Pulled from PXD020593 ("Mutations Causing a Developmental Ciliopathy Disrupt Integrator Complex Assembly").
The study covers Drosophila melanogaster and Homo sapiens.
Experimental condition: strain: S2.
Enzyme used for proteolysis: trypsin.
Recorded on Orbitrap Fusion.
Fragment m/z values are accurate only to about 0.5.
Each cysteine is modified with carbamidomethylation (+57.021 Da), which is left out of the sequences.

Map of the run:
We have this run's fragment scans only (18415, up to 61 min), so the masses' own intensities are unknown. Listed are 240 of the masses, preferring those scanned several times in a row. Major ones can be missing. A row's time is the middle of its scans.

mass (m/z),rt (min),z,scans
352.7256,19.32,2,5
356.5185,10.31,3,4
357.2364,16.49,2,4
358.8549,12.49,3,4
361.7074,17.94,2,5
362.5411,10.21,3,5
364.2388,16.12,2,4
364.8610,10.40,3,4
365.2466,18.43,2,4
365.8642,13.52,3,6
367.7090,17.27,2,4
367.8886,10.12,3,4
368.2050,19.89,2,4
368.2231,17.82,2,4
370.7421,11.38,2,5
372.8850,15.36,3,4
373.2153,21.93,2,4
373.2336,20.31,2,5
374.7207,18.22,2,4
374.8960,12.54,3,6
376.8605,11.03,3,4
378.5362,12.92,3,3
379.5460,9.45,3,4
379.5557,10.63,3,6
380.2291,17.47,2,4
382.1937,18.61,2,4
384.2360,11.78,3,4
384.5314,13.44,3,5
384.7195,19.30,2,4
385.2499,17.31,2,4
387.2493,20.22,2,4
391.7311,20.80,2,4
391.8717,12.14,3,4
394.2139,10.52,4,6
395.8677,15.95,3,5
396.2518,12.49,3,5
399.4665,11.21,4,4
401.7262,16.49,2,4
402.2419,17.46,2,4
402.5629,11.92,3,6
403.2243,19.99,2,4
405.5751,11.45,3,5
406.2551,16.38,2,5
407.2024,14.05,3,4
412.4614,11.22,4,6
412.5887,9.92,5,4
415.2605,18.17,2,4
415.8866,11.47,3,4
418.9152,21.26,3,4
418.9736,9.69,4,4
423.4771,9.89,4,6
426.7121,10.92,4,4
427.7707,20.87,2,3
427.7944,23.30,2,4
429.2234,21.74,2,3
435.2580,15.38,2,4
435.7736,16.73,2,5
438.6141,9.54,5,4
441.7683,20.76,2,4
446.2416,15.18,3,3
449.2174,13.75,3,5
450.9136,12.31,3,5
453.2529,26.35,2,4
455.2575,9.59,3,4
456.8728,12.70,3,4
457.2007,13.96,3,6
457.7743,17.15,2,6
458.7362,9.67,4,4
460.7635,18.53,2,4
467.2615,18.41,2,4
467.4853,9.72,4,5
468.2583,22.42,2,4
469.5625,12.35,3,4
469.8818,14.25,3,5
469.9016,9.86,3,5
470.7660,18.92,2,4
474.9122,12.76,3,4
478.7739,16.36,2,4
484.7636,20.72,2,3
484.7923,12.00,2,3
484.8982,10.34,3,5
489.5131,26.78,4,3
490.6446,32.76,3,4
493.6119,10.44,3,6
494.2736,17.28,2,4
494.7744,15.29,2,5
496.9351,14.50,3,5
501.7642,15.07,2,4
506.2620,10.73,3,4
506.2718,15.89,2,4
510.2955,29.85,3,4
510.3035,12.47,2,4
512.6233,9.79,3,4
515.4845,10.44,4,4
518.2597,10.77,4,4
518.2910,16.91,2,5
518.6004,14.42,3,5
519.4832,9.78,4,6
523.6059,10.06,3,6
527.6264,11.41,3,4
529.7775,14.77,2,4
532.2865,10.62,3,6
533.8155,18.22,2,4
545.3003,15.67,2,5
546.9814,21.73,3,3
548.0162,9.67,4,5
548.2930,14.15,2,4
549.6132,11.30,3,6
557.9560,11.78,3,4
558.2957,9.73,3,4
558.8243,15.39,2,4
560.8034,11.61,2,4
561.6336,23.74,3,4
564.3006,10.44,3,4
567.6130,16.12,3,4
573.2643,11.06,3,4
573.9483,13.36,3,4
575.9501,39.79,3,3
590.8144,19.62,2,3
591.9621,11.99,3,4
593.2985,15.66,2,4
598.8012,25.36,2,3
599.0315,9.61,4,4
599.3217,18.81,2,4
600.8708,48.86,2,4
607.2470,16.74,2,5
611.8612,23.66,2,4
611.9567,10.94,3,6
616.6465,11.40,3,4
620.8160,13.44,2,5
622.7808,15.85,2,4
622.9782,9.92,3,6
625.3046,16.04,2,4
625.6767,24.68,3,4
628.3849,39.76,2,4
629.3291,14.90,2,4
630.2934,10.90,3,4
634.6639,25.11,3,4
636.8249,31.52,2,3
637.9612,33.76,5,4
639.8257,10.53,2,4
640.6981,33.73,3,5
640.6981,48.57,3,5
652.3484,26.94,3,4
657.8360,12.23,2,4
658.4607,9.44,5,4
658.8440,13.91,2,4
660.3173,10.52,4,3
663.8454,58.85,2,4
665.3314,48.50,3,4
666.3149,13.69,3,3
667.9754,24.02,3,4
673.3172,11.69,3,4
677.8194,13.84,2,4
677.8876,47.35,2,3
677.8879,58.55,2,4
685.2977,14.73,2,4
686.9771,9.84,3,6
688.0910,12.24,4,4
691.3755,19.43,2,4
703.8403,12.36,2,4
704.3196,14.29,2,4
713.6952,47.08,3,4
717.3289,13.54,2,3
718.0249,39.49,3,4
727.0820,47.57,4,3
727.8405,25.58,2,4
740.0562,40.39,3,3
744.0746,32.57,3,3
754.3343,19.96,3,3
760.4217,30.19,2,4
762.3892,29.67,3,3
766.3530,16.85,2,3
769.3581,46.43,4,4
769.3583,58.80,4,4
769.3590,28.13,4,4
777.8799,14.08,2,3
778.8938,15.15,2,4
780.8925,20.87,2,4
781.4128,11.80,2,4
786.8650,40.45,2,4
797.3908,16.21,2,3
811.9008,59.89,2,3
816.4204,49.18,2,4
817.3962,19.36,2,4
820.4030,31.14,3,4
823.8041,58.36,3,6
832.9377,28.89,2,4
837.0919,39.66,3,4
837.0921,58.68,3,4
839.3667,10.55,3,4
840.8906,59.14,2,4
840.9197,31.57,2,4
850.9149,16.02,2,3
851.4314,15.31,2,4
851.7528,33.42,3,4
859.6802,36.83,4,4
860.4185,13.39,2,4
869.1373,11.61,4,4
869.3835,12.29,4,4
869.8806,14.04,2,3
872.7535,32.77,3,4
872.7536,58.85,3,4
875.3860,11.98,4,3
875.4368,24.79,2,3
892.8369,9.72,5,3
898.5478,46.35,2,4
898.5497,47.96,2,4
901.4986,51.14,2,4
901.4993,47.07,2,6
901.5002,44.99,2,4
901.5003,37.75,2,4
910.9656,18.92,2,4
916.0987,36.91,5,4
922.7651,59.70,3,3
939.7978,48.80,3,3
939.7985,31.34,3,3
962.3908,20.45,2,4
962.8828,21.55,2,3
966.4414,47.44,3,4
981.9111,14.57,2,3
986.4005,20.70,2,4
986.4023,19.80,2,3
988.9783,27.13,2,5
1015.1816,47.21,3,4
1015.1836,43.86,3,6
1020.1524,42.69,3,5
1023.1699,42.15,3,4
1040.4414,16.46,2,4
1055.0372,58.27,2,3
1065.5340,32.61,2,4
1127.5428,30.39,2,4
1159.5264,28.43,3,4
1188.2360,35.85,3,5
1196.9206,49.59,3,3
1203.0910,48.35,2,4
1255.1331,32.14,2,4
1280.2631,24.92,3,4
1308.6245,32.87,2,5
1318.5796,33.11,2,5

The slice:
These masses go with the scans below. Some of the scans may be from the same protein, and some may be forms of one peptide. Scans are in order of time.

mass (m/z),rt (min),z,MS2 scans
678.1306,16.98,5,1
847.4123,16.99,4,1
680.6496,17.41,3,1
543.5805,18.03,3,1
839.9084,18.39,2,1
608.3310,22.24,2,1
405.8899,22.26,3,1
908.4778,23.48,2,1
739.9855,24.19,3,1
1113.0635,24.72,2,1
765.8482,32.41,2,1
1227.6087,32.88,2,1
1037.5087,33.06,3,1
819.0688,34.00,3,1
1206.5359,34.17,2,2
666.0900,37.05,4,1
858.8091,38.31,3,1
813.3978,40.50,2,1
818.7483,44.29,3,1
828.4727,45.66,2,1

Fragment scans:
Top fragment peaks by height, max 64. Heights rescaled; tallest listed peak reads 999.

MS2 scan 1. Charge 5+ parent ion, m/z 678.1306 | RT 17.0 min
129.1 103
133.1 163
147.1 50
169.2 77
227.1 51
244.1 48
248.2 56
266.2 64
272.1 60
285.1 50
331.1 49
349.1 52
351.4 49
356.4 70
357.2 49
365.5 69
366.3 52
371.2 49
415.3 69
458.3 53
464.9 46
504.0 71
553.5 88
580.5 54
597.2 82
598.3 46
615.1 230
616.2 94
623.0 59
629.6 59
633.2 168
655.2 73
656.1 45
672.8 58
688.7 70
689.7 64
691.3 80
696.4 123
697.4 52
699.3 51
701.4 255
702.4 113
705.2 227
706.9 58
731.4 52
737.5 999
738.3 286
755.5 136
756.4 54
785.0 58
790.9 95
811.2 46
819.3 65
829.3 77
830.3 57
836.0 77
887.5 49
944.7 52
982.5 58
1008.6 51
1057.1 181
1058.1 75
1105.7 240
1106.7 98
Putative IDs:
- QCVSASPVSTCPPELMNHPEAQHKPGTVVTK (90%)
Annotated peaks: 737.5: y20+++ | 701.4: y7 | 1105.7: y20++ | 615.1: b6-H2O | 705.2: y19+++ | 1057.1: y19++ | 633.2: b6 | 696.4: y13++ | 702.4: y7 M+1 | 129.1: y1-H2O | 790.9: y21+++ | 616.2: b6-H2O M+1 | 272.1: b2-NH3 | 248.2: y2 | 147.1: y1 | 371.2: b3-NH3 | 887.5: y16++

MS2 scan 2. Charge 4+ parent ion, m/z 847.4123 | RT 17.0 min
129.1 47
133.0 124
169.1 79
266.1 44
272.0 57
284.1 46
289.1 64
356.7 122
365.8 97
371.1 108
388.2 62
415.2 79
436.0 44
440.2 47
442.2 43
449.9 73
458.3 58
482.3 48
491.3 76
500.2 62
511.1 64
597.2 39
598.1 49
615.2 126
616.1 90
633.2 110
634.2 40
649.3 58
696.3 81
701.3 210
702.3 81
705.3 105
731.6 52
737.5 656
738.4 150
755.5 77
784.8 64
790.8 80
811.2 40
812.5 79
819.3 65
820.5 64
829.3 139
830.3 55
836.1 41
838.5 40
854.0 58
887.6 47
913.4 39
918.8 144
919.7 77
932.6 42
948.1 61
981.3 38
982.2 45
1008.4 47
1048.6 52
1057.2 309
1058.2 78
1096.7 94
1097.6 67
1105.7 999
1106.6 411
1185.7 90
The same neutral mass as scan 1, at another charge and at about the same time. Shared peaks include that scan's y7, y13++, y16++, y19++, y19+++, y20++, y20+++ and y21+++.
Putative IDs:
- QCVSASPVSTCPPELMNHPEAQHKPGTVVTK (98%)
Annotated peaks: 1105.7: y20++ | 737.5: y20+++ | 1057.2: y19++ | 701.3: y7 | 918.8: y25+++ | 829.3: b8 or y8 | 615.2: b6-H2O | 633.2: b6 | 371.1: b3-NH3 | 705.3: y19+++ | 365.8: b7++ | 1096.7: y20-H2O++ | 1185.7: y21++ | 702.3: y7 M+1 | 696.3: y13++ | 790.8: y21+++ | 289.1: b2 | 388.2: b3 | 272.0: b2-NH3 | 887.6: y16++ | 129.1: y1-H2O | 634.2: b6 M+1

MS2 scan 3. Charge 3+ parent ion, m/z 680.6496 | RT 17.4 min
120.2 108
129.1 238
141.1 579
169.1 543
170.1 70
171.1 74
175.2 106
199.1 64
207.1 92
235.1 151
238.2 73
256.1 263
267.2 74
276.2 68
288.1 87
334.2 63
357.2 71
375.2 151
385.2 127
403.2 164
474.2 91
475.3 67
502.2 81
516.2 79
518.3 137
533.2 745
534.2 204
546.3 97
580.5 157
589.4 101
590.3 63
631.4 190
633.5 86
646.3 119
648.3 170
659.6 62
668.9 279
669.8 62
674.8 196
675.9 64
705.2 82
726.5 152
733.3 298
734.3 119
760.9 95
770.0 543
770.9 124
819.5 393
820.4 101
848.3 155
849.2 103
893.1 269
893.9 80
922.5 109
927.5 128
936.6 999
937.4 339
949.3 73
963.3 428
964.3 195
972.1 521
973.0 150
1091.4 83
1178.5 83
Putative IDs:
- PASFVSDASSKDDSLPCTR (99%)
Annotated peaks: 936.6: y17++ | 533.2: y4 | 141.1: a2 | 169.1: b2 | 770.0: y14++ | 972.1: y18++ | 963.3: y8 | 819.5: y15++ | 733.3: y6 | 668.9: y12++ | 893.1: y16++ | 256.1: b3 | 534.2: y4 M+1 | 674.8: prec-H2O+++ | 964.3: y8 M+1 | 648.3: y18+++ | 403.2: b4 | 848.3: y7 | 726.5: y13++ | 375.2: a4 | 927.5: y17-H2O++ | 385.2: b4-H2O | 734.3: y6 M+1 | 646.3: y5 | 120.2: Imm-F | 175.2: y1 | 849.2: y7 M+1 | 546.3: y9++ | 760.9: y14-H2O++ | 474.2: a5 | 633.5: y11++ | 1091.4: y9 | 1178.5: y10 | 502.2: b5 | 516.2: y4-NH3 | 267.2: y4++ | 949.3: b10 | 238.2: b3-H2O | 276.2: y2

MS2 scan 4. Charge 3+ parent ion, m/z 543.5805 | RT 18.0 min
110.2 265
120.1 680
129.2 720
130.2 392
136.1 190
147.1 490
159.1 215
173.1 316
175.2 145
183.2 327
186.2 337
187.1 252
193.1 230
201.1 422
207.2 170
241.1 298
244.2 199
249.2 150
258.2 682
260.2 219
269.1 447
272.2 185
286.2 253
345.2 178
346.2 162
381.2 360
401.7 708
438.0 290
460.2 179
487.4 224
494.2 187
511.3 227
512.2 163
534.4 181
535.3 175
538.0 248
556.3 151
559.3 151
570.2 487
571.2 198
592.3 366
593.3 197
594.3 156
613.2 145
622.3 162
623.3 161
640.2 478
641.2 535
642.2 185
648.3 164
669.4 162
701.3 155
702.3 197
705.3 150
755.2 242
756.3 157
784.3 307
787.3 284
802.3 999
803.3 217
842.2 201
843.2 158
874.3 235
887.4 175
Putative IDs:
- HMWDANSFENHIK (99%)
Annotated peaks: 120.1: Imm-F | 641.2: b5 | 147.1: y1 | 570.2: b4 | 640.2: y5 | 269.1: b2 | 241.1: a2 | 787.3: y6 | 755.2: b6 | 874.3: y7 | 511.3: y4 | 260.2: y2 | 159.1: Imm-W | 842.2: b7 | 571.2: b4 M+1 | 494.2: y4-NH3 | 642.2: b5 M+1 | 622.3: y5-H2O | 613.2: a5

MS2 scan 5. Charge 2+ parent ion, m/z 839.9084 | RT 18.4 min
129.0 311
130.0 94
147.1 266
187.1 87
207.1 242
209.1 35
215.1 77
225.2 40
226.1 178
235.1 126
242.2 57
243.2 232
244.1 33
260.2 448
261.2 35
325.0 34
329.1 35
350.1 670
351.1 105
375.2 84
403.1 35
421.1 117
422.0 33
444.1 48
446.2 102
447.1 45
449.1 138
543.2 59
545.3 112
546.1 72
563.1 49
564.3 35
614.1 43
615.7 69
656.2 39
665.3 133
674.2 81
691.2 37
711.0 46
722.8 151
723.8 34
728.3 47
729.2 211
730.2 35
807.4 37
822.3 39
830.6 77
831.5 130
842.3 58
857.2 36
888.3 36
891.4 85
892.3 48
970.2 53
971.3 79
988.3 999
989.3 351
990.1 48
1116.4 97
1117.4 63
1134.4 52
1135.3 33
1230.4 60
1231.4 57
Putative IDs:
- SFDVNKPGCEVADLK (99%)
Annotated peaks: 988.3: y9 | 350.1: b3 | 260.2: y2 | 989.3: y9 M+1 | 129.0: y1-H2O | 147.1: y1 | 207.1: a2 | 243.2: y2-NH3 | 722.8: y13++ | 449.1: b4 | 665.3: y12++ | 235.1: b2 | 421.1: a4 | 545.3: y5 | 351.1: b3 M+1 | 446.2: y4 | 1116.4: y10 or b10-H2O | 891.4: y8 | 375.2: y3 | 674.2: b6-NH3 or y6 | 615.7: y11++ | 242.2: y2-H2O | 1134.4: b10 | 563.1: b5 | 892.3: y8 M+1 | 691.2: b6 | 1135.3: b10 M+1

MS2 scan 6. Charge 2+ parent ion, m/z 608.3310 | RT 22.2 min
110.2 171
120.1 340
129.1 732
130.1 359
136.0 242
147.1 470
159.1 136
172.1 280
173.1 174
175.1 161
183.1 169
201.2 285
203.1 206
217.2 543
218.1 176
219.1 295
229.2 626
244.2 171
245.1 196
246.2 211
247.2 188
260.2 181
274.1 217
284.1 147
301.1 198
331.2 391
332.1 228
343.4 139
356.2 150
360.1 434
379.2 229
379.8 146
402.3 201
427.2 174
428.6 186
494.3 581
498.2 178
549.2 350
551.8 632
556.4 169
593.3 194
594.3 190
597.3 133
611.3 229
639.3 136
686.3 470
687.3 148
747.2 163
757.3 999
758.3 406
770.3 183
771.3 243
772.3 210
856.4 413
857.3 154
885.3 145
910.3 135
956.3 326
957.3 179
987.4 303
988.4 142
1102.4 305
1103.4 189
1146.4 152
Putative IDs:
- IDMVAHFAALK (99%)
Annotated peaks: 757.3: y7 | 551.8: y10++ | 229.2: b2 | 494.3: y9++ | 686.3: y6 | 147.1: y1 | 360.1: b3 | 856.4: y8 | 758.3: y7 M+1 | 331.2: y3 | 549.2: y5 | 120.1: Imm-F | 956.3: b9 | 1102.4: y10 | 987.4: y9 | 201.2: a2 | 379.2: y7++ | 402.3: y4 | 1103.4: y10 M+1 | 428.6: y8++ | 260.2: y2 | 957.3: b9 M+1 | 857.3: y8 M+1 | 687.3: y6 M+1 | 885.3: b8 | 988.4: y9 M+1 | 639.3: a6

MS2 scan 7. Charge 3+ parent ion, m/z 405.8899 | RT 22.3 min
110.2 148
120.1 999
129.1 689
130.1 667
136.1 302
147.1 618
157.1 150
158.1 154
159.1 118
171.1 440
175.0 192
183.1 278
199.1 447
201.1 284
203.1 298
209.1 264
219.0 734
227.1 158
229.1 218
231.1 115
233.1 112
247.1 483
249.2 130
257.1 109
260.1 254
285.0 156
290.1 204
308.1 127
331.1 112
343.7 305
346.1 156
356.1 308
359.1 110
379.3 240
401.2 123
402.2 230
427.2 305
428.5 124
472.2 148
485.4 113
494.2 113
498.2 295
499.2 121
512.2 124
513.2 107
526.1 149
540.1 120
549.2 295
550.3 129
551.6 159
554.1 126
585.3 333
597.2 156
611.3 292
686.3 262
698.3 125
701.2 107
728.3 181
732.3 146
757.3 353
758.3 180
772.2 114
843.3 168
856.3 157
The same neutral mass as scan 6, in a different charge state and at about the same time. Recurring here: scan 6's y2, y3, y4, y5, y6, y7, y7++ and y9++.
Putative IDs:
- IDMVAHFAALK (99%)
Annotated peaks: 120.1: Imm-F | 129.1: y1-H2O | 147.1: y1 | 757.3: y7 | 343.7: y6++ | 549.2: y5 | 201.1: a2 | 686.3: y6 | 260.1: y2 | 379.3: y7++ | 402.2: y4 | 229.1: b2 | 758.3: y7 M+1 | 550.3: y5 M+1 | 494.2: y9++ | 331.1: y3

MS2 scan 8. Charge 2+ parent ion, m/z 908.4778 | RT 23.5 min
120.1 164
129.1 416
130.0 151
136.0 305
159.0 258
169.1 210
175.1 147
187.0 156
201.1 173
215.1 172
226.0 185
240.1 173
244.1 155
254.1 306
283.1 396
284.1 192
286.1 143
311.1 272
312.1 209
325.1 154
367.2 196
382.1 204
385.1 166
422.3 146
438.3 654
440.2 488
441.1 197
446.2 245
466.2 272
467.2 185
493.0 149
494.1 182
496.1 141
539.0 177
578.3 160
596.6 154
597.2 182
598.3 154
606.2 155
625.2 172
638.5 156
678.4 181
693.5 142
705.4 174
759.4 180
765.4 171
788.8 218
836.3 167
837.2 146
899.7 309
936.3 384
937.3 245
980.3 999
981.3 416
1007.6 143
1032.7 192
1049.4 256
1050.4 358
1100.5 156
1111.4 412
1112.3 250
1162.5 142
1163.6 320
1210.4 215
Putative IDs:
- APAPGVLVMPPSTCPPPK (99%)
Annotated peaks: 980.3: y9 | 438.3: y4 | 981.3: y9 M+1 | 129.1: y1-H2O | 1111.4: y10 | 899.7: prec-H2O++ | 1112.3: y10 M+1 | 788.8: y15++ | 1210.4: y11 | 169.1: b2 | 226.0: y2-H2O | 705.4: b8 | 240.1: b3 | 836.3: b9 | 578.3: a7 | 606.2: b7 | 244.1: y2 | 493.0: b6

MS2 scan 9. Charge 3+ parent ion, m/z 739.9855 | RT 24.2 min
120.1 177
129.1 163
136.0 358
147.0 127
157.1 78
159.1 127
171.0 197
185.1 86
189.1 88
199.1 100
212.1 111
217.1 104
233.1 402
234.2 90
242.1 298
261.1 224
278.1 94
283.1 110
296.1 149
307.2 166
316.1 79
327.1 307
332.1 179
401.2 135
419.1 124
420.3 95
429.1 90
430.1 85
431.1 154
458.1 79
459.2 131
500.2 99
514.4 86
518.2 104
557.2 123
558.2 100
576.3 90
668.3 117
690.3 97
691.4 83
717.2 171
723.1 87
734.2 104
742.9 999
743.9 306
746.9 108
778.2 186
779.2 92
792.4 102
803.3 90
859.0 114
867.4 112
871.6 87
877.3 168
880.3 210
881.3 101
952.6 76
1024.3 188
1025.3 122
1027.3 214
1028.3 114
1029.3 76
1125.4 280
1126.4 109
Putative IDs:
- ESPYASVPNDMFYCHLCK (99%)
Annotated peaks: 742.9: y11++ | 136.0: Imm-Y | 1027.3: y7 | 880.3: y6 | 120.1: Imm-F | 717.2: y5 | 307.2: y2 | 147.0: y1 | 557.2: y4 | 1028.3: y7 M+1 | 217.1: b2 | 792.4: y12++ | 881.3: y6 M+1 | 803.3: a8 | 189.1: a2 | 871.6: y14++ | 952.6: y15++

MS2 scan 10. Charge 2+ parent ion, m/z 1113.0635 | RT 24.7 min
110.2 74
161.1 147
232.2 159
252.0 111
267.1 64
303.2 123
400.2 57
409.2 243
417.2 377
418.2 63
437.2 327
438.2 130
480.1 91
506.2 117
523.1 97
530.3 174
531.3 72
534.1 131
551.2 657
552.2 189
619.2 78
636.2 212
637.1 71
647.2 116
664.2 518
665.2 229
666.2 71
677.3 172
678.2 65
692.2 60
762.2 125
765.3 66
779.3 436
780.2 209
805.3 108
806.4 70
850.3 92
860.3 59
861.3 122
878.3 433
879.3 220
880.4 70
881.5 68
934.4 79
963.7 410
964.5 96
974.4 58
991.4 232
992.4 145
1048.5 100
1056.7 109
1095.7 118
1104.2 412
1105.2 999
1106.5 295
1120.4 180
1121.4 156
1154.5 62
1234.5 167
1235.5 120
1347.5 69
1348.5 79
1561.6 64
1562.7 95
Putative IDs: no peptide assigned

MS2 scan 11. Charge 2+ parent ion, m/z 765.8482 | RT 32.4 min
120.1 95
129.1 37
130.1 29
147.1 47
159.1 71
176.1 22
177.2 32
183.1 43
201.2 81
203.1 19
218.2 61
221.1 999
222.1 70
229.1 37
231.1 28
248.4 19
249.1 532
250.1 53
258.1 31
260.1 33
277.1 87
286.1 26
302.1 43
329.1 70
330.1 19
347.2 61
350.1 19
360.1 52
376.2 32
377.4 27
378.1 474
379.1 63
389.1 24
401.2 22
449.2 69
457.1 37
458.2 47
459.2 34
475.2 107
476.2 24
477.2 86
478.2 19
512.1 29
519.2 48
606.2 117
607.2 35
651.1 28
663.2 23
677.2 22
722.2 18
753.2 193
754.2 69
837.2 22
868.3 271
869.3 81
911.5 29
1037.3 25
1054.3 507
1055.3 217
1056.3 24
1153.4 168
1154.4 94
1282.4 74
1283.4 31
Putative IDs:
- EDTMEASRHPETK (60%)
Annotated peaks: 1054.3: y9 | 1055.3: y9 M+1 | 606.2: b5 | 477.2: b4 | 449.2: a4 | 360.1: y3-NH3 | 147.1: y1 | 457.1: y4-NH3 | 129.1: y1-H2O | 607.2: b5 M+1 | 231.1: y2-NH3 | 677.2: b6 | 478.2: b4 M+1

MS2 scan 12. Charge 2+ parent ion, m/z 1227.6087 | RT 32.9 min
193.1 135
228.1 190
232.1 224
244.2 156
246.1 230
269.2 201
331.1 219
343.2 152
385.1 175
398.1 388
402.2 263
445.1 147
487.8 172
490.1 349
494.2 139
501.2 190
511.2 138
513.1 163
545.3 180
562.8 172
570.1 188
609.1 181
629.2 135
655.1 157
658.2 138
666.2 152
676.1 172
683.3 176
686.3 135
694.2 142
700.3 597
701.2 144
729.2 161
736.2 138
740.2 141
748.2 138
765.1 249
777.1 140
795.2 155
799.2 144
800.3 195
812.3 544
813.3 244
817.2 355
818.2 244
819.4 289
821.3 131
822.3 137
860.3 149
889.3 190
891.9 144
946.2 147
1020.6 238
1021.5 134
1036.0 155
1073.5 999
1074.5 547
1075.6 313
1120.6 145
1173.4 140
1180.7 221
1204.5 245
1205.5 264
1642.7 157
Putative IDs:
- IGEDPNGEPNNLMPYIAQVAVGR (99%)
Annotated peaks: 1073.5: y10 | 700.3: y7 | 1074.5: y10 M+1 | 812.3: b8 | 402.2: y4 | 1204.5: y11 | 813.3: b8 M+1 | 1020.6: y19++ | 232.1: y2 | 331.1: y3 | 501.2: y5 | 609.1: b6-NH3 | 683.3: b7 | 385.1: y4-NH3 | 1642.7: y15 | 795.2: b8-NH3 | 666.2: b7-NH3 | 701.2: y7 M+1 | 494.2: b5-H2O | 629.2: y6

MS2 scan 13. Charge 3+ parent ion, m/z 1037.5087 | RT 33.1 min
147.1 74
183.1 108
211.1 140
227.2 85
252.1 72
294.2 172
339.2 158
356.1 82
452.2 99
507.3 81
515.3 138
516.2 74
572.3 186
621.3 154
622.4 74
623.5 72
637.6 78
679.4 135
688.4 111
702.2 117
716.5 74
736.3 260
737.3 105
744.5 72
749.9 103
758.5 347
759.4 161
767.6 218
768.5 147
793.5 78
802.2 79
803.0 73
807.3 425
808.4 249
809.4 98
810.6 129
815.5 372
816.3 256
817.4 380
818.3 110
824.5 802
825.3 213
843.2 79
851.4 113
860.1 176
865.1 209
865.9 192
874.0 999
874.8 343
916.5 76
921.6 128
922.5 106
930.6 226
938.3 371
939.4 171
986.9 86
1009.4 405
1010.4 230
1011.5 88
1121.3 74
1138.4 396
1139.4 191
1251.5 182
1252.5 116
Putative IDs:
- IPLQYYHNNMTGTNVLLEAMADNNVFK (99%)
Annotated peaks: 874.0: b15++ | 824.5: b14++ | 807.3: y7 | 1009.4: y9 | 1138.4: y10 | 815.5: b14-H2O++ | 938.3: y8 | 758.5: b13-H2O++ | 736.3: y6 | 808.4: y7 M+1 | 1010.4: y9 M+1 | 930.6: b16++ | 767.6: b13++ | 1139.4: y10 M+1 | 572.3: b9++ | 1251.5: y11 | 294.2: y2 | 939.4: y8 M+1 | 621.3: y5 | 211.1: b2 | 515.3: b8++ | 921.6: b16-H2O++ | 1252.5: y11 M+1 | 688.4: b11++ | 183.1: a2 | 737.3: y6 M+1 | 452.2: b4 | 986.9: b17++ | 507.3: y4 | 637.6: b10++ | 147.1: y1 | 1121.3: y10-NH3 | 622.4: y5 M+1

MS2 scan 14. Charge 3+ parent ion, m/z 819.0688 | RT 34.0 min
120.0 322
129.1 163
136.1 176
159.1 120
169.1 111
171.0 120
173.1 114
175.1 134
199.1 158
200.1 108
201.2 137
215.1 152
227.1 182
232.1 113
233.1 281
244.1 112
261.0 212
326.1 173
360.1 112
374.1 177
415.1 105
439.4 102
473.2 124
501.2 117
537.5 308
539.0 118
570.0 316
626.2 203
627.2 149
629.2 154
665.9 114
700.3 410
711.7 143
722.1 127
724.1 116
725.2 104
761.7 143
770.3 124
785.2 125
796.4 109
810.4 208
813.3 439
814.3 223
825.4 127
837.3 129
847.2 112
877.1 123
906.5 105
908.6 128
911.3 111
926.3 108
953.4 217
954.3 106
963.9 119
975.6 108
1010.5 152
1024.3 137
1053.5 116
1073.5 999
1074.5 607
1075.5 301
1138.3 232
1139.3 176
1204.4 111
Relative to scan 12, this peptide measures about 0.98 Da heavier. Shared peaks include that scan's y2, y5, y6, y7, y10 and y11.
Putative IDs:
- IGEDPN(+0.98)GEPNNLMPYIAQVAVGR (90%)
Annotated peaks: 1073.5: y10 | 1074.5: y10 M+1 | 700.3: y7 | 570.0: b11++ | 537.5: y10++ | 1138.3: b11 | 626.2: b12++ | 136.1: Imm-Y | 1139.3: b11 M+1 | 629.2: y6 | 215.1: y2-NH3 | 1024.3: b10 | 175.1: y1 | 171.0: b2 | 501.2: y5 | 232.1: y2 | 1204.4: y11 | 415.1: b4

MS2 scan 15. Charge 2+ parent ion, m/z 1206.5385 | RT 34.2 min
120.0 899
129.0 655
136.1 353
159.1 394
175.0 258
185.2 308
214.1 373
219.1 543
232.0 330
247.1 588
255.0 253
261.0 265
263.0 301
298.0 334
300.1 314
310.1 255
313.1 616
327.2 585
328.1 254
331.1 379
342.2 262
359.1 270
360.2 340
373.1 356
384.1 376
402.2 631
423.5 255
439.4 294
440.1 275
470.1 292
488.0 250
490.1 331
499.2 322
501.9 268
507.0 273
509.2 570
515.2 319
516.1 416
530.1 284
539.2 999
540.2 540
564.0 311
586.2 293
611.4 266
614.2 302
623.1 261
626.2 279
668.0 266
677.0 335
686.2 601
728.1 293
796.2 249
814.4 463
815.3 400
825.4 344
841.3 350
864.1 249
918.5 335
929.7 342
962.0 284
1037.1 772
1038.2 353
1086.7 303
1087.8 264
Putative IDs:
- FVFDWDAGEDTSIDYNNLYK (90%)
Annotated peaks: 129.0: y1-H2O | 247.1: b2 | 509.2: b4 | 219.1: a2 | 814.4: y6 | 159.1: Imm-W | 136.1: Imm-Y | 310.1: y2 | 796.2: y6-H2O

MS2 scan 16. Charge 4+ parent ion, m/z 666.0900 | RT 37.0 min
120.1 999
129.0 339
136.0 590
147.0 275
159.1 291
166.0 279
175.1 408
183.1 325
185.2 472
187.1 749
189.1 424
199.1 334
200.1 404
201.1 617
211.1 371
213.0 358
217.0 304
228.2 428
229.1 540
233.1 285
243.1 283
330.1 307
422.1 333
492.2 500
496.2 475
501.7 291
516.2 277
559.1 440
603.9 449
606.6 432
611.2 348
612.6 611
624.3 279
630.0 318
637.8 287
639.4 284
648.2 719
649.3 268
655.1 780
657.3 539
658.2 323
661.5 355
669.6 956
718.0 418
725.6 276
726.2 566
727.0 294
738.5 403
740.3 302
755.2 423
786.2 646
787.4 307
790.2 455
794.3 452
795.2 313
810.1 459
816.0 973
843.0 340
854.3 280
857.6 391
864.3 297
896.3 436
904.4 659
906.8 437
Putative IDs:
- DTDYDRGFLQLLSQLTHVGNVNR (90%)
- ISEPM(+15.99)KLEHWALLLEVMQSMMK with an M+1 precursor (5%)
Annotated peaks (first sequence): 120.1: Imm-F | 669.6: y12++ | 136.0: Imm-Y | 726.2: y13++ | 790.2: y14++ | 559.1: y5 | 896.3: y8 | 189.1: a2 | 175.1: y1 | 217.0: b2

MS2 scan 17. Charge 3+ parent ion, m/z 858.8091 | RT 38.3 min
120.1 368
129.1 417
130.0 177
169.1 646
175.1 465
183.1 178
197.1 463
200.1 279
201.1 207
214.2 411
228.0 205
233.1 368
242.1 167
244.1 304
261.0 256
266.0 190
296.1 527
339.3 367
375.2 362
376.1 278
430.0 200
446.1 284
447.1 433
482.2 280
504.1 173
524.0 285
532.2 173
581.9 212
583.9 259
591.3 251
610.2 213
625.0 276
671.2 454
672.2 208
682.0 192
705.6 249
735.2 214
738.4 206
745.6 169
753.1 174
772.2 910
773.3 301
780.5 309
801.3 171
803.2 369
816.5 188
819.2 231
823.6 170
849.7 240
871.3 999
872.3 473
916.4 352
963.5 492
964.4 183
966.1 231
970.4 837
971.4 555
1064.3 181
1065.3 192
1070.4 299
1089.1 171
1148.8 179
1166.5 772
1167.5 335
Putative IDs:
- LFNAPLKPLADLDPVVVTFWYR (99%)
Annotated peaks: 871.3: y6 | 772.2: y5 | 970.4: y7 | 1166.5: y9 | 971.4: y7 M+1 | 872.3: y6 M+1 | 175.1: y1 | 671.2: y4 | 803.2: b15++ | 120.1: Imm-F | 233.1: a2 | 375.2: b3 | 1167.5: y9 M+1 | 773.3: y5 M+1 | 446.1: b4 | 583.9: y9++ | 261.0: b2 | 591.3: b11++ | 581.9: b11-H2O++ | 672.2: y4 M+1 | 1065.3: y18++ or b10

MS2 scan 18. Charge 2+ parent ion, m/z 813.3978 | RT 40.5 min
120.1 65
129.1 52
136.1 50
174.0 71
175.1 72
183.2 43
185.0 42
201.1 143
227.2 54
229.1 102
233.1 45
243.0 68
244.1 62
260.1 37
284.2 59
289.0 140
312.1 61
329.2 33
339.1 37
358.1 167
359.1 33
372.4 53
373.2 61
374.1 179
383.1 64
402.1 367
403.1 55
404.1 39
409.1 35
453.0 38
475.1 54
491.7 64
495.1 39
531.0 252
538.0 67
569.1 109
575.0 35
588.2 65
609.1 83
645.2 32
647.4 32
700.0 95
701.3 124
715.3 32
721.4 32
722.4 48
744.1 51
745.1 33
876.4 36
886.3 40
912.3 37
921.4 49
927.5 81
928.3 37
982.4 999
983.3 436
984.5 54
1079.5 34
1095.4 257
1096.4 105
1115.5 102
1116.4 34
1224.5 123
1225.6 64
Putative IDs:
- (+42.01)-MDIELPYLAEYAR (99%)
Annotated peaks: 982.4: y8 | 983.3: y8 M+1 | 402.1: b3 | 1095.4: y9 | 531.0: b4 | 374.1: a3 | 289.0: b2 | 1224.5: y10 | 1096.4: y9 M+1 | 229.1: y2-NH3 | 609.1: y5 | 175.1: y1 | 174.0: b1 | 538.0: y4 | 491.7: y8++ | 1225.6: y10 M+1 | 403.1: b3 M+1 | 136.1: Imm-Y | 722.4: y6 | 886.3: b7-H2O | 409.1: y3

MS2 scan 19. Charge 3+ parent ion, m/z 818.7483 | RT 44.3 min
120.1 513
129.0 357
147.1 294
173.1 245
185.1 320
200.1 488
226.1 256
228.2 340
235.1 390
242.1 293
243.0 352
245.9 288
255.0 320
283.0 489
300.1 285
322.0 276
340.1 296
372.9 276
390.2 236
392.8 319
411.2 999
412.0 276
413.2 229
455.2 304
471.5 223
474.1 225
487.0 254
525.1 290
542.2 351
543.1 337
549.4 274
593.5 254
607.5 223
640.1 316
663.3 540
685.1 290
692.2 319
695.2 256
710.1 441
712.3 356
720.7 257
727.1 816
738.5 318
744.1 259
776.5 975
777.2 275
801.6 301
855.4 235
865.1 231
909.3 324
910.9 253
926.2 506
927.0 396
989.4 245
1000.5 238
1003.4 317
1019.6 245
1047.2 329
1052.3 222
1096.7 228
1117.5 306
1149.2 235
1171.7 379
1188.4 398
Putative IDs:
- (-17.03)-QGGGQMNAQAINLANNLLNNLFR (99%)
Annotated peaks: 411.2: b5 | 776.5: y6 | 727.1: b8 | 663.3: y5 | 120.1: Imm-F | 926.2: b10 | 283.0: b4 | 1188.4: y10 | 542.2: b6 | 1003.4: y8 | 1117.5: y9 | 525.1: b6-NH3 | 322.0: y2 | 549.4: y4 | 226.1: b3 | 855.4: b9

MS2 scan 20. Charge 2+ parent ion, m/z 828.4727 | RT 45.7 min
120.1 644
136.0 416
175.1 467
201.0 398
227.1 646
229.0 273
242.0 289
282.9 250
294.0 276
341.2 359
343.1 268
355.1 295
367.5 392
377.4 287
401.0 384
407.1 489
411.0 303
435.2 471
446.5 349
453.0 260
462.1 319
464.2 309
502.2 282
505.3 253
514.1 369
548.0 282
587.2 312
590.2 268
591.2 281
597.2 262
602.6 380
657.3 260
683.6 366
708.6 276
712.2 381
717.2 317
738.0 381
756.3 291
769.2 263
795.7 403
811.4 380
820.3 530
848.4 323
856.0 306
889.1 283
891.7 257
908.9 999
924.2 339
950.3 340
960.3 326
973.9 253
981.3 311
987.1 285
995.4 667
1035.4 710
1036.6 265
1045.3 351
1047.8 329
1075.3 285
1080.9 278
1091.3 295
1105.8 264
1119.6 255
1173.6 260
Putative IDs:
- (-17.03)-QPLILIFDSLAVTSR (75%)
Annotated peaks: 995.4: y9 | 120.1: Imm-F | 435.2: b4 | 175.1: y1 | 367.5: y7++ | 848.4: y8 | 462.1: y4 | 548.0: b5 | 294.0: a3

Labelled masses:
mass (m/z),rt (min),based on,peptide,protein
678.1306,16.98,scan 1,QCVSASPVSTCPPELMNHPEAQHKPGTVVTK,Probable ATP-dependent RNA helicase DDX23 (Q9VJ74)
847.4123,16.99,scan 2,QCVSASPVSTCPPELMNHPEAQHKPGTVVTK,Probable ATP-dependent RNA helicase DDX23 (Q9VJ74)
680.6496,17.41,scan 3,PASFVSDASSKDDSLPCTR,eIF2gamma
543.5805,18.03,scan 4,HMWDANSFENHIK,Pep
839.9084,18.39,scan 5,SFDVNKPGCEVADLK,eIF2gamma
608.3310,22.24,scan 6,IDMVAHFAALK,Gale
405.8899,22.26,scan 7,IDMVAHFAALK,Gale
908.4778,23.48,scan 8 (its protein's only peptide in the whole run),APAPGVLVMPPSTCPPPK,Pym (rests on one peptide)
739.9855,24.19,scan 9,ESPYASVPNDMFYCHLCK,Pep
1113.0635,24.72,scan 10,no label,-
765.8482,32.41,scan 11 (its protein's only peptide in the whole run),EDTMEASRHPETK (uncertain),"SIPA1L2, if the peptide is right (rests on one peptide)"
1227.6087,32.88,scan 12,IGEDPNGEPNNLMPYIAQVAVGR,Gale
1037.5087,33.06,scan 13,IPLQYYHNNMTGTNVLLEAMADNNVFK,Gale
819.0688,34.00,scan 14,IGEDPN(+0.98)GEPNNLMPYIAQVAVGR,Gale
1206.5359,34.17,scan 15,FVFDWDAGEDTSIDYNNLYK,Probable ATP-dependent RNA helicase DDX23 (Q9VJ74)
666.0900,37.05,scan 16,DTDYDRGFLQLLSQLTHVGNVNR,Gnpnat
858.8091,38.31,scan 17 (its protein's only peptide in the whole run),LFNAPLKPLADLDPVVVTFWYR,Cdk8 (rests on one peptide)
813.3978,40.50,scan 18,(+42.01)-MDIELPYLAEYAR,Parp
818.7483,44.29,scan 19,(-17.03)-QGGGQMNAQAINLANNLLNNLFR,Pep
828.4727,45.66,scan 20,(-17.03)-QPLILIFDSLAVTSR (uncertain),"pira, if the peptide is right"

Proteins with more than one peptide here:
- Scans 1, 2 and 15: 2 peptides of Probable ATP-dependent RNA helicase DDX23 (Dmel\CG10333, Q9VJ74). These scans cover residues 275-294 and 783-813 of its 822 residues.
- Scans 3 and 5: 2 peptides of Eukaryotic translation initiation factor 2 subunit 3 (eIF2gamma, Q24208). These scans cover residues 98-116 and 260-274 of its 475 residues.
- Scans 4, 9 and 19: 3 peptides of Zinc finger protein on ecdysone puffs (Pep, P41073). These scans cover residues 76-98, 205-222 and 224-236 of its 716 residues.
- Scans 6, 7, 12, 13 and 14: 3 peptides of UDP-glucose 4-epimerase (Gale, Q9W0P5). These scans cover residues 83-93, 101-127 and 198-220 of its 350 residues.